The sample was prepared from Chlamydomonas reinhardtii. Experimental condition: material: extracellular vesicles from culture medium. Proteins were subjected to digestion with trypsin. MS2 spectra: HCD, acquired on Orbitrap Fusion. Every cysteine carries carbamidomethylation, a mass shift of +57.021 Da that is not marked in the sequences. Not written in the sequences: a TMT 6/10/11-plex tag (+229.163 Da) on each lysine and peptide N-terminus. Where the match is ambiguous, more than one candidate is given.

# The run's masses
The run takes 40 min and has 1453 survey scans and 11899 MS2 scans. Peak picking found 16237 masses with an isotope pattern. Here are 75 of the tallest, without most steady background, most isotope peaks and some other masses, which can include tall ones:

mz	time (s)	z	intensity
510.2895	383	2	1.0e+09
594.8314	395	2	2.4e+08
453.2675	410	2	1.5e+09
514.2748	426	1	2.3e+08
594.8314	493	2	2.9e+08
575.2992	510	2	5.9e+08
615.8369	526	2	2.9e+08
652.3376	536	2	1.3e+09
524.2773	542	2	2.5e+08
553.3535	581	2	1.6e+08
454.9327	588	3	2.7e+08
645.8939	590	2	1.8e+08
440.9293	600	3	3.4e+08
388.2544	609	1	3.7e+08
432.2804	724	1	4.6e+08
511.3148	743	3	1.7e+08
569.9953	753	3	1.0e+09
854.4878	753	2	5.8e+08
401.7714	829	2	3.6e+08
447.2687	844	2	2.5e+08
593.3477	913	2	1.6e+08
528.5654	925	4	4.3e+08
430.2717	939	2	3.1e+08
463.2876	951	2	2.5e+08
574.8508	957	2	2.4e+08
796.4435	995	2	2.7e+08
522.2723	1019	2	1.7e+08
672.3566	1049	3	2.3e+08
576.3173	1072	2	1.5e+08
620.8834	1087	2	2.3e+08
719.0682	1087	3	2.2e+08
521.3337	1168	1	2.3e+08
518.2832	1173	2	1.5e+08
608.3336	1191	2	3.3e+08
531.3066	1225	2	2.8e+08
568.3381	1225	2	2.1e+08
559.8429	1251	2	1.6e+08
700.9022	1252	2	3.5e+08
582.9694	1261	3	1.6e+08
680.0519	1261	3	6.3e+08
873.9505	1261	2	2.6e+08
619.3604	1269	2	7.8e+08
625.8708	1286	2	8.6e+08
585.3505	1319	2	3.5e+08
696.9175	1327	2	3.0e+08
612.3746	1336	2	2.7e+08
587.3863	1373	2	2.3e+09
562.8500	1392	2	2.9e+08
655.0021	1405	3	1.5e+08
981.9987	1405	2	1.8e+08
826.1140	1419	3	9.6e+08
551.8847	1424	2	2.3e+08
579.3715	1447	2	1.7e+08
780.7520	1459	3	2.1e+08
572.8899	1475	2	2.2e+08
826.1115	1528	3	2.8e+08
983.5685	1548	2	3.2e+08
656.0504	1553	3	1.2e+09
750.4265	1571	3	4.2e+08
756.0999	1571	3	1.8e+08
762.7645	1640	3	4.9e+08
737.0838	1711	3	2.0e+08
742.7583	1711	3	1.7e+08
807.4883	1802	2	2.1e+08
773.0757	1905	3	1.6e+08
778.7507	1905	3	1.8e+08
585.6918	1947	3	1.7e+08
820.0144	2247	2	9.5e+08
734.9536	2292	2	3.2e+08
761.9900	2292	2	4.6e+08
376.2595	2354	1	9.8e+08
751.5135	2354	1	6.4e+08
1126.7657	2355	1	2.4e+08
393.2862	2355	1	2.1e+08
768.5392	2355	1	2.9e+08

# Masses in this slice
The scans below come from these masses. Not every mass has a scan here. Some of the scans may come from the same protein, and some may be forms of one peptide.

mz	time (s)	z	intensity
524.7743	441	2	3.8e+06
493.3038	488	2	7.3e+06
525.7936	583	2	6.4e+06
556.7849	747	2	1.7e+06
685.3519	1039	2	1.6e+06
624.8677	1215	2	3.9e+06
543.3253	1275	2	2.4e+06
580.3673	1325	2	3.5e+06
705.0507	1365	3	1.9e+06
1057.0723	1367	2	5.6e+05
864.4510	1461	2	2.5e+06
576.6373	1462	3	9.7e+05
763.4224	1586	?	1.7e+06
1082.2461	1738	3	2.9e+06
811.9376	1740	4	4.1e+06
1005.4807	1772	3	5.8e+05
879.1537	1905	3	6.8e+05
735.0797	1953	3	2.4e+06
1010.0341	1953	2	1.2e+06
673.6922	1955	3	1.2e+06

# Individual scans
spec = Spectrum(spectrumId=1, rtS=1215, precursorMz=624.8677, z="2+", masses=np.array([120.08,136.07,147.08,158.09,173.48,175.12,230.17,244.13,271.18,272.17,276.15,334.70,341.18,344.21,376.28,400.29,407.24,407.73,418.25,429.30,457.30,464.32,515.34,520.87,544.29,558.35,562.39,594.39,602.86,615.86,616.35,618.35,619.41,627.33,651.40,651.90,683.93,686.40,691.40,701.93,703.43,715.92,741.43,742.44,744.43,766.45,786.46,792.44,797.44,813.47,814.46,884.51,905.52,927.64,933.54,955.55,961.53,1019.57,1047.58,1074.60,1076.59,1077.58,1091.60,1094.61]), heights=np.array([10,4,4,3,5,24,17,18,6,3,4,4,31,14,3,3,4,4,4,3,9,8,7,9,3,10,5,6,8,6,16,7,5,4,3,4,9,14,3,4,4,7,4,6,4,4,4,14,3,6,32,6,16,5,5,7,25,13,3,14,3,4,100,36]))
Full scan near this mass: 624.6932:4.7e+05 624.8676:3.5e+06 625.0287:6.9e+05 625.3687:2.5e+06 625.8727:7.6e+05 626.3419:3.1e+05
Ranked matches:
#1 NLTQQFIR (99%)
Matched peaks:
- 814.46: b5
- 961.53: b6
- 175.12: y1
- 230.17: whole tag
- 616.35: prec-NH3++
- 905.52: y7
- 344.21: b1
- 686.40: b4
- 792.44: y6
- 120.08: Imm-F
- 558.35: b3
- 457.30: b2
- 271.18: y2-NH3
- 615.86: prec-H2O++
- 933.54: a6
- 418.25: y3-NH3
- 786.46: a5
- 158.09: y1-NH3
- 797.44: b5-NH3
- 429.30: a2

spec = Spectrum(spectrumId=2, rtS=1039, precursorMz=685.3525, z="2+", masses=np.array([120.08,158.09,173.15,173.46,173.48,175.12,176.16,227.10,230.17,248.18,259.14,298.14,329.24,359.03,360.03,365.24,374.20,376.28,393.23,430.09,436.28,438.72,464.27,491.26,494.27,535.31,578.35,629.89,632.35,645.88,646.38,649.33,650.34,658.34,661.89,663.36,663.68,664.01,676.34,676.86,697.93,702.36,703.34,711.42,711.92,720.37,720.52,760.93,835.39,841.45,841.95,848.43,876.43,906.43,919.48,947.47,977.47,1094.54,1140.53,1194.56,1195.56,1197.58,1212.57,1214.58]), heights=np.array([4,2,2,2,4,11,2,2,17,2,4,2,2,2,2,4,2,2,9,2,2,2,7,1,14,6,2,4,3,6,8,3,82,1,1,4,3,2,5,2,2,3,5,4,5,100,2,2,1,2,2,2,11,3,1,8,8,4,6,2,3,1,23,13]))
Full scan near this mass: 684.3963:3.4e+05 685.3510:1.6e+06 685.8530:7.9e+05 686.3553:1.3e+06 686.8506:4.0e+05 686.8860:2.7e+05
Ranked matches:
#1 YAADPEAFTR (99%)
Matched peaks:
- 720.37: y6
- 650.34: b4
- 230.17: whole tag
- 494.27: y4
- 876.43: b6
- 175.12: y1
- 393.23: b1
- 947.47: b7
- 977.47: y9
- 464.27: b2
- 535.31: b3
- 676.34: prec-H2O++
- 703.34: y6-NH3
- 1094.54: b8
- 365.24: a1
- 120.08: Imm-F
- 259.14: y2-NH3
- 906.43: y8
- 702.36: y6-H2O
- 298.14: internal PEA
- 227.10: internal PE
- 436.28: a2
- 158.09: y1-NH3
- 919.48: a7
- 835.39: y7

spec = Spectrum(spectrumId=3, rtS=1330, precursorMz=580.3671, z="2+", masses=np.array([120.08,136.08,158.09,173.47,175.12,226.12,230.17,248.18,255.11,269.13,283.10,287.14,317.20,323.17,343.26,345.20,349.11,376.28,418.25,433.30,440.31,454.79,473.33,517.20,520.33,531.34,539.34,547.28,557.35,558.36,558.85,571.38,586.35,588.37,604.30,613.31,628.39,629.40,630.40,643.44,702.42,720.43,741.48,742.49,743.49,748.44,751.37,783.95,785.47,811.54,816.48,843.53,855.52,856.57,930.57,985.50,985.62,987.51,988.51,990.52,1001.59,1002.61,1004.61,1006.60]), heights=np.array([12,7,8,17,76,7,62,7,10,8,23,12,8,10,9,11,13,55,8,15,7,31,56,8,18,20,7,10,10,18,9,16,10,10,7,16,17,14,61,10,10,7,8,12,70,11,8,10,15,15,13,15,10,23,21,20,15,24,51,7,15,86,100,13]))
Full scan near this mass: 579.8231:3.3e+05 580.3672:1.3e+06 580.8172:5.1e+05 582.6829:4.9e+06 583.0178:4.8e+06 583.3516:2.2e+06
Ranked matches:
#1 STLVLIER (99%)
Matched peaks:
- 175.12: y1
- 743.49: b5
- 230.17: whole tag
- 630.40: b4
- 856.57: b6
- 531.34: b3
- 843.53: y7
- 985.62: b7
- 629.40: y5
- 287.14: y2-NH3
- 742.49: y6
- 418.25: b2
- 317.20: b1
- 158.09: y1-NH3

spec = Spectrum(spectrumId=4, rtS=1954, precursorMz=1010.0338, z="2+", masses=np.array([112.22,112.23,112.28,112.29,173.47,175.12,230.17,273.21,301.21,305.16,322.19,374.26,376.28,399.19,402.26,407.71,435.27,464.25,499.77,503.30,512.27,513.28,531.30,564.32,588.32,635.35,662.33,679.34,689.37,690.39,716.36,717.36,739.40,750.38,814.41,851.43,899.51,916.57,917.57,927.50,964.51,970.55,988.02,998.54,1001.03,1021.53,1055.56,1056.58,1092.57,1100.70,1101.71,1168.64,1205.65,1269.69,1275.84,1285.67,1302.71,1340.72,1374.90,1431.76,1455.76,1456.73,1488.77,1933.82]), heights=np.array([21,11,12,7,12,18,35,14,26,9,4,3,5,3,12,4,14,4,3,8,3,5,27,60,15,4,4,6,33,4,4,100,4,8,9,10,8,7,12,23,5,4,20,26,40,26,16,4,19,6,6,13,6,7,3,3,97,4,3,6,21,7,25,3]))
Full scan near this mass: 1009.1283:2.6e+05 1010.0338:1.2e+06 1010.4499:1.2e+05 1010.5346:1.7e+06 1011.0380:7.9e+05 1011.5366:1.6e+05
Ranked matches:
#1 ATEGEPLAGLTADELFR (99%)
Matched peaks:
- 717.36: b5
- 1302.71: y12
- 564.32: y4
- 1001.03: prec-H2O++
- 230.17: whole tag
- 689.37: a5
- 531.30: b3
- 301.21: b1
- 1021.53: y9
- 998.54: b8
- 1488.77: y14
- 927.50: b7
- 1455.76: b13
- 1092.57: y10
- 175.12: y1
- 1055.56: b9
- 588.32: b4
- 435.27: y3
- 273.21: a1
- 1168.64: b10
- 402.26: b2
- 851.43: y7
- 814.41: b6
- 305.16: y2-NH3
- 503.30: a3
- 750.38: y6
- 1269.69: b11
- 679.34: y5
- 1431.76: y13
- 1205.65: y11
- 964.51: y8
- 513.28: b3-H2O
- 970.55: a8
- 322.19: y2
- 1340.72: b12
- 374.26: a2
- 1285.67: y12-NH3

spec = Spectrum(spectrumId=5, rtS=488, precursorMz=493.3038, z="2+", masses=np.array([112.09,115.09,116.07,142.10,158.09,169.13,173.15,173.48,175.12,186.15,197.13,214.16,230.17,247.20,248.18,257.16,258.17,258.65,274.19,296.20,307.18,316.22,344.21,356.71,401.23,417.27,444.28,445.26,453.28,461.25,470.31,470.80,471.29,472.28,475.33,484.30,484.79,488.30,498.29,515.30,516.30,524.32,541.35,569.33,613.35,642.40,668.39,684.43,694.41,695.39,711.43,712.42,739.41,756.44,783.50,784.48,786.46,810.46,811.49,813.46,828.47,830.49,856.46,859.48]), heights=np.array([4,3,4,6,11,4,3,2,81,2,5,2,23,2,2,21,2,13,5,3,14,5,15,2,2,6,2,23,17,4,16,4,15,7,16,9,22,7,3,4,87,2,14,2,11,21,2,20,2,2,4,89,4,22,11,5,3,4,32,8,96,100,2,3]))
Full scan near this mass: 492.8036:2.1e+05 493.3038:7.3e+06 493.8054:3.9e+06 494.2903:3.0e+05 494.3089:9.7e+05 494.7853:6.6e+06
Ranked matches:
#1 NTAPVVR (99%)
Matched peaks:
- 712.42: b5
- 516.30: b3
- 175.12: y1
- 811.49: b6
- 445.26: b2
- 230.17: whole tag
- 484.79: prec-NH3++
- 257.16: y2-NH3
- 642.40: y6
- 684.43: a5
- 453.28: y4-NH3
- 470.31: y4
- 344.21: b1
- 541.35: y5
- 613.35: b4
- 783.50: a6
- 158.09: y1-NH3
- 484.30: prec-H2O++
- 488.30: a3
- 417.27: a2
- 316.22: a1
- 197.13: internal PV
- 274.19: y2
- 169.13: internal PV-CO
- 112.09: Imm-R-NH3
- 498.29: b3-H2O
- 296.20: internal PVV
- 695.39: b5-NH3
- 524.32: y5-NH3
- 694.41: b5-H2O

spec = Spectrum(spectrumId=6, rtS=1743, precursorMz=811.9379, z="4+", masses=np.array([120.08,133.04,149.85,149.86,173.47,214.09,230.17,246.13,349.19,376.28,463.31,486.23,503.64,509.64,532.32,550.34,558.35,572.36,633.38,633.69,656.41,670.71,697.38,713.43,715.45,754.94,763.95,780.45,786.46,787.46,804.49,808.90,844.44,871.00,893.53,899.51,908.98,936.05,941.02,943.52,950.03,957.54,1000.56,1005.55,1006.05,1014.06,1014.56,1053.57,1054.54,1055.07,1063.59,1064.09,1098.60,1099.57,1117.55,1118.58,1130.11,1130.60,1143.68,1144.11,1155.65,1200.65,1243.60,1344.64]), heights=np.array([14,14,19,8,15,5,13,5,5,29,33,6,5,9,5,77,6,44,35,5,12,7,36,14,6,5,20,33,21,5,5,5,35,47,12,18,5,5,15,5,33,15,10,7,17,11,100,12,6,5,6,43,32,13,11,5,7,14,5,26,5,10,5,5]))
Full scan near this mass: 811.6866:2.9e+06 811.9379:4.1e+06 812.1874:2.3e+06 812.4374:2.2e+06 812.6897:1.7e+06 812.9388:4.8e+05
Ranked matches:
#1 ITNIDKPANTVDGTEVCLFM[Oxidation]SSK as its M+1 isotope (99%)
Matched peaks:
- 1014.56: b15++
- 550.34: y3
- 871.00: b12++
- 572.36: b6++
- 1064.09: b16++
- 697.38: y4
- 633.38: y4-CH4SO
- 844.44: y5
- 780.45: y5-CH4SO
- 463.31: y2
- 950.03: b14++
- 376.28: y1
- 1144.11: b17++
- 786.46: b5
- 763.95: b10++
- 899.51: b13++
- 1006.05: b15-NH3++
- 941.02: b14-H2O++
- 133.04: Imm-C(cam)
- 713.43: b9++
- 120.08: Imm-F
- 230.17: whole tag
- 1053.57: y7-CH4SO
- 656.41: b8++
- 893.53: y6-CH4SO
- 1117.55: y7
- 1200.65: b18++
- 1005.55: b15-H2O++
- 558.35: b3
- 754.94: b10-H2O++
- 804.49: b11-H2O++
- 349.19: y4++

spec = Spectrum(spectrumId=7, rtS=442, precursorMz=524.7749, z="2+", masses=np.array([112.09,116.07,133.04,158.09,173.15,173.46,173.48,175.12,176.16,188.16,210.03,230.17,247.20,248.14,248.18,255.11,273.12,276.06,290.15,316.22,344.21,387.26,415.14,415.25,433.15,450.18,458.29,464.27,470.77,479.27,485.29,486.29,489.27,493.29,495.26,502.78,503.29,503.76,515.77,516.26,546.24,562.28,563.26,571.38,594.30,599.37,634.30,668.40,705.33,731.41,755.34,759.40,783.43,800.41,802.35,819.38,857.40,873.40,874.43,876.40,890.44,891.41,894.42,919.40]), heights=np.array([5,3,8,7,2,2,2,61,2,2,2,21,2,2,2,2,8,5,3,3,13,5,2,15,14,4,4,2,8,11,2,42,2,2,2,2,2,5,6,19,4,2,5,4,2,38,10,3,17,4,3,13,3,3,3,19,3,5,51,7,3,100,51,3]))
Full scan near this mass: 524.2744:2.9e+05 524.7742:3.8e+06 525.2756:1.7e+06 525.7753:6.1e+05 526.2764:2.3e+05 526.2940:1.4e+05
Ranked matches:
#1 NAALCDR (99%)
Matched peaks:
- 175.12: y1
- 874.43: b6
- 486.29: b3
- 599.37: b4
- 230.17: whole tag
- 516.26: prec-NH3++
- 705.33: y6
- 415.25: b2
- 433.15: y3-NH3
- 344.21: b1
- 759.40: b5
- 634.30: y5
- 273.12: y2-NH3
- 133.04: Imm-C(cam)
- 158.09: y1-NH3
- 515.77: prec-H2O++
- 112.09: Imm-R-NH3
- 563.26: y4
- 276.06: internal CD
- 387.26: a2
- 731.41: a5
- 458.29: a3
- 546.24: y4-NH3
- 450.18: y3
- 316.22: a1
- 290.15: y2
- 857.40: b6-NH3

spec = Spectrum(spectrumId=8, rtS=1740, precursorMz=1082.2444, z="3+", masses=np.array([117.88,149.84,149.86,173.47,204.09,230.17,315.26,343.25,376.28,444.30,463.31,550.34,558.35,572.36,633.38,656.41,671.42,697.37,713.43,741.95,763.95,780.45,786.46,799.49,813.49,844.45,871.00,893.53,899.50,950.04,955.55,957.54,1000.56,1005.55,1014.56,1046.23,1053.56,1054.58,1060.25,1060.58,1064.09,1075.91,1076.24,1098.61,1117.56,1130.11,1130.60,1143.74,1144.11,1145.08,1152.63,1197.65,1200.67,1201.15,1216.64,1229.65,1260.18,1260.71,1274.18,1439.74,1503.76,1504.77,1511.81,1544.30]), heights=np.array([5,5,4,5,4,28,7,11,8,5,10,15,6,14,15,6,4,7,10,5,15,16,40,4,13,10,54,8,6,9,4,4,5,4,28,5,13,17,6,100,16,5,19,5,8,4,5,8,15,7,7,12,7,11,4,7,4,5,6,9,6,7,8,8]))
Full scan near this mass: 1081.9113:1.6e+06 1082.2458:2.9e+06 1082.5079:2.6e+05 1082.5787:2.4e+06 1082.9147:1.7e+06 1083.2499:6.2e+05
Ranked matches:
#1 ITNIDKPANTVDGTEVCLFM[Oxidation]SSK as its M+1 isotope (99%)
Matched peaks:
- 1060.58: prec-CH4SO+++
- 871.00: b12++
- 786.46: b5
- 1014.56: b15++
- 230.17: whole tag
- 1076.24: prec-NH3+++
- 1064.09: b16++
- 780.45: y5-CH4SO
- 1144.11: b17++
- 633.38: y4-CH4SO
- 763.95: b10++
- 550.34: y3
- 572.36: b6++
- 813.49: b11++
- 1053.56: y7-CH4SO
- 1197.65: y18-CH4SO++
- 343.25: b1
- 844.45: y5
- 463.31: y2
- 713.43: b9++
- 950.04: b14++
- 1439.74: y11-CH4SO
- 376.28: y1
- 893.53: y6-CH4SO
- 1117.56: y7
- 1200.67: b18++
- 697.37: y4
- 1504.77: y11 M+1
- 1229.65: y18++
- 315.26: a1
- 1152.63: y8-CH4SO
- 656.41: b8++
- 1503.76: y11
- 899.50: b13++
- 558.35: b3
- 1274.18: b19++
- 444.30: b2
- 1075.91: prec-H2O+++
- 957.54: y6
- 1005.55: b15-H2O++
- 671.42: b4
- 1216.64: y8

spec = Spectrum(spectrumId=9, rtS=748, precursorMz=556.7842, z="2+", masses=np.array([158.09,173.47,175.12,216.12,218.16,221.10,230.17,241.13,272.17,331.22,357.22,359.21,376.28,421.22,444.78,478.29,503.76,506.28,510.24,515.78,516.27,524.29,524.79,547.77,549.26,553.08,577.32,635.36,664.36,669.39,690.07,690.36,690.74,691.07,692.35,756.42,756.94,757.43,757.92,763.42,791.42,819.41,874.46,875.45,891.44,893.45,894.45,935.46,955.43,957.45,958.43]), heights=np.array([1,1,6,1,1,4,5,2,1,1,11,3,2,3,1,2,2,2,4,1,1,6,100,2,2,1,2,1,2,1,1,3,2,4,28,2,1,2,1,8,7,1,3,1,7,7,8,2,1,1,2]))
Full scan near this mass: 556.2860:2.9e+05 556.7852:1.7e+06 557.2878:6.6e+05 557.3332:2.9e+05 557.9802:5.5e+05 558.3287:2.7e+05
Ranked matches:
#1 EFADVM[Oxidation]R (99%)
Matched peaks:
- 524.79: prec-CH4SO++
- 692.35: b4
- 357.22: y3-CH4SO
- 763.42: a5
- 791.42: b5
- 175.12: y1
- 230.17: whole tag
- 421.22: y3
- 690.36: y6-CH4SO
- 874.46: b6-CH4SO
- 359.21: b1
- 577.32: b3
- 478.29: a2
- 664.36: a4
- 158.09: y1-NH3
- 331.22: a1

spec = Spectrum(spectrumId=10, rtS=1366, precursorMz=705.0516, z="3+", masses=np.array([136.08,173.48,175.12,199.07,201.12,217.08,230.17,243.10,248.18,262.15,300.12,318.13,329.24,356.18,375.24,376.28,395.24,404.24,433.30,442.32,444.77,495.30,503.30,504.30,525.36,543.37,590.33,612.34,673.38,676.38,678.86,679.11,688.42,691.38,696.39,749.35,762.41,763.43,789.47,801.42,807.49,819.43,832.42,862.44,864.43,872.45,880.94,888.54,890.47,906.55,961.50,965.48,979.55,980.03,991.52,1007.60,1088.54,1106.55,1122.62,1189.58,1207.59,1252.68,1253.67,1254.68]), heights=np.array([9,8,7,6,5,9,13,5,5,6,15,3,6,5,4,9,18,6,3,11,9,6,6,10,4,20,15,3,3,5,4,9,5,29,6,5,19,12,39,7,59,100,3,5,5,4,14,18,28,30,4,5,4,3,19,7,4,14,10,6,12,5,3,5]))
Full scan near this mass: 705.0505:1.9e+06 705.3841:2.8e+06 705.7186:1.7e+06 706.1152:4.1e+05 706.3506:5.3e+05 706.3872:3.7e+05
Ranked matches:
#1 VITYTVTDTAGATSQISR (99%)
Matched peaks:
- 819.43: y8
- 807.49: b5
- 789.47: b5-H2O
- 906.55: b6
- 691.38: y6
- 890.47: y9
- 543.37: b3
- 762.41: y7
- 991.52: y10
- 888.54: b6-H2O
- 590.33: y5
- 300.12: internal TDT-H2O
- 1106.55: y11
- 230.17: whole tag
- 1207.59: y12
- 442.32: b2
- 1122.62: b8
- 136.08: Imm-Y
- 217.08: internal TD
- 1007.60: b7
- 801.42: y8-H2O
- 175.12: y1
- 329.24: b1
- 199.07: internal TD-H2O
- 1189.58: y12-H2O
- 262.15: y2
- 503.30: y4
- 688.42: b4-H2O
- 201.12: internal TV
- 375.24: y3
- 872.45: y9-H2O
- 1088.54: y11-H2O
- 525.36: b3-H2O
- 318.13: internal TDT

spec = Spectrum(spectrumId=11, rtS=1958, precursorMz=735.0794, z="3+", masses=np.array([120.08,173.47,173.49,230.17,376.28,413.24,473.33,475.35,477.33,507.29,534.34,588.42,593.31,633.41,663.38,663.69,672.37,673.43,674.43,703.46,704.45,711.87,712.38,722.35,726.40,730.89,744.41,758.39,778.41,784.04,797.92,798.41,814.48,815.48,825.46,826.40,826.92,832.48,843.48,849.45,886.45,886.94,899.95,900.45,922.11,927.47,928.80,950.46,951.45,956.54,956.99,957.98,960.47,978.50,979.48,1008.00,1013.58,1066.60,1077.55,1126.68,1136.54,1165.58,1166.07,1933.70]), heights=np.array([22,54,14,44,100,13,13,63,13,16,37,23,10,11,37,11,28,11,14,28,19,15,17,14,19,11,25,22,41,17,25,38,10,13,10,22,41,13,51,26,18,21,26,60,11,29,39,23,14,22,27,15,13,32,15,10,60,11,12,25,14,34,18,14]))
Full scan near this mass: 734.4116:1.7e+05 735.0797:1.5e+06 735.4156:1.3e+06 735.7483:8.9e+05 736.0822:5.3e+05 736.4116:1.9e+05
Ranked matches:
#1 GLEAGSVIGLVEADEGTK (99%)
Matched peaks:
- 376.28: y1
- 1013.58: b9
- 843.48: b7
- 230.17: whole tag
- 778.41: y5
- 663.38: y4
- 534.34: y3
- 978.50: y7
- 672.37: y11-NH3++
- 849.45: y6
- 744.41: b6
- 1126.68: b10
- 726.40: b6-H2O
- 960.47: y7-H2O
- 413.24: internal LVEA
- 477.33: y2
- 815.48: a7
- 1077.55: y8
- 825.46: b7-H2O

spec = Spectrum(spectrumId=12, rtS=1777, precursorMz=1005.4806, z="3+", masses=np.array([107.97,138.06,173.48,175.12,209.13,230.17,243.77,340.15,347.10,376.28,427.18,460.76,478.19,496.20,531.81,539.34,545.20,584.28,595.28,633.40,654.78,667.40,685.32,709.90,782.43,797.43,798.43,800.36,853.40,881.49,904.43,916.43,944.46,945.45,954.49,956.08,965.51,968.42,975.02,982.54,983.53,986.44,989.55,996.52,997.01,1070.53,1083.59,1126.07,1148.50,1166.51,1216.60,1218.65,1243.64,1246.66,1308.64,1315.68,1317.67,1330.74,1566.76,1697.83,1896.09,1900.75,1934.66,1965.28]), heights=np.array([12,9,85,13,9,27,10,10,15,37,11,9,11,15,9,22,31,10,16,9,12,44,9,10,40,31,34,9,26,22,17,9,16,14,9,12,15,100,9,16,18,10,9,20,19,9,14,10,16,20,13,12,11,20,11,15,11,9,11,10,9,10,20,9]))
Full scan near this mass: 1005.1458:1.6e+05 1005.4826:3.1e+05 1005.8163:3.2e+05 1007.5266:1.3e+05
Ranked matches:
#1 M[Oxidation]EFEADPTCADALAYTTVDGAYK as its M+1 isotope (99%)
Matched peaks:
- 968.42: b6
- 667.40: y4
- 782.43: y5
- 376.28: y1
- 545.20: internal PTCAD
- 230.17: whole tag
- 853.40: b5
- 881.49: y6
- 539.34: y2
- 1246.66: y9
- 1166.51: b8
- 904.43: b6-CH4SO
- 1148.50: b8-H2O
- 982.54: y7
- 347.10: internal CAD
- 965.51: y7-NH3
- 1083.59: y8
- 1317.67: y10

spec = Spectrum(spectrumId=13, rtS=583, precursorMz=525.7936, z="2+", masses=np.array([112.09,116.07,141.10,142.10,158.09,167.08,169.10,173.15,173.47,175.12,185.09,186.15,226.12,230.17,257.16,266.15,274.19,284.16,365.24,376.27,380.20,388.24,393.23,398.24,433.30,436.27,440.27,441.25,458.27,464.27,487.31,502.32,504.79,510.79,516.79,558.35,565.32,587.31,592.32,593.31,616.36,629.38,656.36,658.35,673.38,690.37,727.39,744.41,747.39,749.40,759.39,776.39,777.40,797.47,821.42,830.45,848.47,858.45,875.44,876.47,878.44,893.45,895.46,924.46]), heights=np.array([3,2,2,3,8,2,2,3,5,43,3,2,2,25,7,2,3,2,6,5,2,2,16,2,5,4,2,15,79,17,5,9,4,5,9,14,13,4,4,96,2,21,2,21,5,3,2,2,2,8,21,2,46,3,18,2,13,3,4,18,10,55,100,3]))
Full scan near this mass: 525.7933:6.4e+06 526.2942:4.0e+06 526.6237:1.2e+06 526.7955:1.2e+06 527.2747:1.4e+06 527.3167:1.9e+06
Ranked matches:
#1 YAEPSVR (99%)
Matched peaks:
- 593.31: b3
- 458.27: y4
- 777.40: b5
- 175.12: y1
- 230.17: whole tag
- 759.39: b5-H2O
- 658.35: y6
- 876.47: b6
- 464.27: b2
- 393.23: b1
- 441.25: y4-NH3
- 848.47: a6
- 565.32: a3
- 516.79: prec-H2O++
- 158.09: y1-NH3
- 749.40: a5
- 257.16: y2-NH3
- 365.24: a1
- 436.27: a2
- 587.31: y5
- 690.37: b4
- 858.45: b6-H2O
- 274.19: y2
- 112.09: Imm-R-NH3
- 185.09: internal PS
- 266.15: internal PSV-H2O
- 440.27: y4-H2O
- 167.08: internal PS-H2O
- 284.16: internal PSV

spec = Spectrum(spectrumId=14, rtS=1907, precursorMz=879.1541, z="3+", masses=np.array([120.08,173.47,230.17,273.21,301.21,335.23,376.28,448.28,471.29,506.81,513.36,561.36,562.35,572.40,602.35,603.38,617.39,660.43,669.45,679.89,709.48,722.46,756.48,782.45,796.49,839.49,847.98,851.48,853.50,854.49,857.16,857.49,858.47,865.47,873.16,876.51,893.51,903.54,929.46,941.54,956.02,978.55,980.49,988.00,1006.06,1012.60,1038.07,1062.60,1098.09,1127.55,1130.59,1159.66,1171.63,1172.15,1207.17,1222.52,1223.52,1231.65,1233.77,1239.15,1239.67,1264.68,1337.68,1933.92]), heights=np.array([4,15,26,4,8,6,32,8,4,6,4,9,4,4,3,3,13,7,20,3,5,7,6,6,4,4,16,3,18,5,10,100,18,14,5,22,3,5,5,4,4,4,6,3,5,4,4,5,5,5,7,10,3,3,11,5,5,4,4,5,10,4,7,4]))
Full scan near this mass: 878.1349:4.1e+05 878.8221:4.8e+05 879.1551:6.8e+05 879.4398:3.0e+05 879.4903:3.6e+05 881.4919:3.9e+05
Ranked matches:
#1 AFIVTDKPLFDM[Oxidation]GYADK as its M+1 isotope (99%)
Matched peaks:
- 857.49: prec-CH4SO+++
- 376.28: y1
- 230.17: whole tag
- 876.51: b6
- 853.50: b11++
- 865.47: y6-CH4SO
- 617.39: b7++
- 561.36: b3
- 301.21: b1
- 448.28: b2
- 660.43: b4
- 722.46: b9++
- 980.49: y7-CH4SO
- 873.16: prec-NH3+++
- 929.46: y6
- 273.21: a1
- 1233.77: b7
- 120.08: Imm-F
- 562.35: y3
- 956.02: y13-CH4SO++
- 988.00: y13++

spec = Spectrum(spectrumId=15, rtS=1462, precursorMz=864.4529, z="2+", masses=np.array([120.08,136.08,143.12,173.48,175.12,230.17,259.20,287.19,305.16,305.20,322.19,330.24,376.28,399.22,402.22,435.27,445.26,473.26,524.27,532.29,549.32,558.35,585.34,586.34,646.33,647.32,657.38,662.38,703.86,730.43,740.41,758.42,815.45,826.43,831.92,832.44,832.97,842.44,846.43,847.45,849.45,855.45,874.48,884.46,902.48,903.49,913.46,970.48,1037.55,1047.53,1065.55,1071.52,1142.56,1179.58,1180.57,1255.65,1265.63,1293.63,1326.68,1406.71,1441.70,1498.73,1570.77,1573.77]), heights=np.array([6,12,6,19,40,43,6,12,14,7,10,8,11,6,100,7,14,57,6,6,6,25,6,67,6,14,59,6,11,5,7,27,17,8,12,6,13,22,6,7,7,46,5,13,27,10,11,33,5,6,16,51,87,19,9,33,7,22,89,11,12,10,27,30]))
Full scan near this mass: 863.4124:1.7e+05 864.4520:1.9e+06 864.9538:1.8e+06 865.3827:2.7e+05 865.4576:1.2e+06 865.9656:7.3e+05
Ranked matches:
#1 GDAIATGSYNNLFR (99%)
Matched peaks:
- 402.22: b2
- 1326.68: y12
- 1142.56: y10
- 586.34: b4
- 657.38: b5
- 473.26: b3
- 1071.52: y9
- 855.45: prec-H2O++
- 230.17: whole tag
- 175.12: y1
- 970.48: y8
- 1255.65: y11
- 902.48: b8
- 758.42: b6
- 558.35: a4
- 1293.63: b11
- 1179.58: b10
- 815.45: b7
- 1065.55: b9
- 305.16: y2-NH3
- 445.26: a3
- 884.46: b8-H2O
- 287.19: b1
- 136.08: Imm-Y
- 1441.70: y13
- 913.46: y7
- 1406.71: b12
- 322.19: y2
- 826.43: y6
- 435.27: y3
- 740.41: b6-H2O
- 1265.63: a11
- 532.29: y4-NH3
- 120.08: Imm-F
- 1047.53: b9-H2O
- 646.33: y5-NH3
- 549.32: y4
- 259.20: a1
- 1037.55: a9
- 730.43: a6

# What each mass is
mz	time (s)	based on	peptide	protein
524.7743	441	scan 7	NAALCDR	Serine/threonine-protein phosphatase 2A 55 kDa regulatory subunit B (A8JCR1)
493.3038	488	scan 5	NTAPVVR	C-type lectin domain-containing protein (A0A2K3DRP3)
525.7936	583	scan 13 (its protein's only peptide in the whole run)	YAEPSVR	Uncharacterized protein (A0A2K3DQT5) (rests on one peptide)
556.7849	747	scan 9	EFADVM[Oxidation]R	C-type lectin domain-containing protein (A0A2K3DRP3)
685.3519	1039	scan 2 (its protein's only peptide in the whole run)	YAADPEAFTR	EF-hand domain-containing protein (A0A2K3DTI7) (rests on one peptide)
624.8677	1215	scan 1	NLTQQFIR	Uncharacterized protein (A8IK60)
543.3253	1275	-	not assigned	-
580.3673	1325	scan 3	STLVLIER	C-type lectin domain-containing protein (A0A2K3DRP3)
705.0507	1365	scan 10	VITYTVTDTAGATSQISR	C-type lectin domain-containing protein (A0A2K3DRP3)
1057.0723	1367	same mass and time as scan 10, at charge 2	VITYTVTDTAGATSQISR	C-type lectin domain-containing protein (A0A2K3DRP3)
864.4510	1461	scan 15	GDAIATGSYNNLFR	Serine/threonine-protein phosphatase 2A 55 kDa regulatory subunit B (A8JCR1)
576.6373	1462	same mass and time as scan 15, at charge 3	GDAIATGSYNNLFR	Serine/threonine-protein phosphatase 2A 55 kDa regulatory subunit B (A8JCR1)
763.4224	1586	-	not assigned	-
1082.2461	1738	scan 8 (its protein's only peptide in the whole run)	ITNIDKPANTVDGTEVCLFM[Oxidation]SSK as its M+1 isotope	Pherophorin domain-containing protein (A8J788) (rests on one peptide)
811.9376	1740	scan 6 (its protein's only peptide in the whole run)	ITNIDKPANTVDGTEVCLFM[Oxidation]SSK as its M+1 isotope	Pherophorin domain-containing protein (A8J788) (rests on one peptide)
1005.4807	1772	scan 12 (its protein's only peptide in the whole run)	M[Oxidation]EFEADPTCADALAYTTVDGAYK as its M+1 isotope	a variant or close relative of Pherophorin domain-containing protein (A8J788) (rests on one peptide)
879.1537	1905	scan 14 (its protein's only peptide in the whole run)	AFIVTDKPLFDM[Oxidation]GYADK as its M+1 isotope	adhE (rests on one peptide)
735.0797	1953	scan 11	GLEAGSVIGLVEADEGTK	Uncharacterized protein (A8IK60)
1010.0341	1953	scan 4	ATEGEPLAGLTADELFR	C-type lectin domain-containing protein (A0A2K3DRP3)
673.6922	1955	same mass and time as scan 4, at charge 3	ATEGEPLAGLTADELFR	C-type lectin domain-containing protein (A0A2K3DRP3)

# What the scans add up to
- Scans 1 and 11: 2 peptides of Uncharacterized protein (CHLRE_12g507450v5, A8IK60). These scans cover residues 9-16 and 176-193 of its 309 residues.
- Scans 3, 4, 5, 9 and 10: 5 peptides of C-type lectin domain-containing protein (CHLRE_06g309951v5, A0A2K3DRP3). These scans cover residues 3707-3713, 4167-4173, 4256-4273, 5971-5987 and 7012-7019 of its 7988 residues.
- Scans 6, 8 and 12: 2 peptides of Pherophorin domain-containing protein (CHLRE_11g481600v5, A8J788) or of its close relatives.
- Scans 7 and 15: 2 peptides of Serine/threonine-protein phosphatase 2A 55 kDa regulatory subunit B (CHLRE_01g055420v5, A8JCR1). These scans cover residues 284-290 and 380-393 of its 478 residues.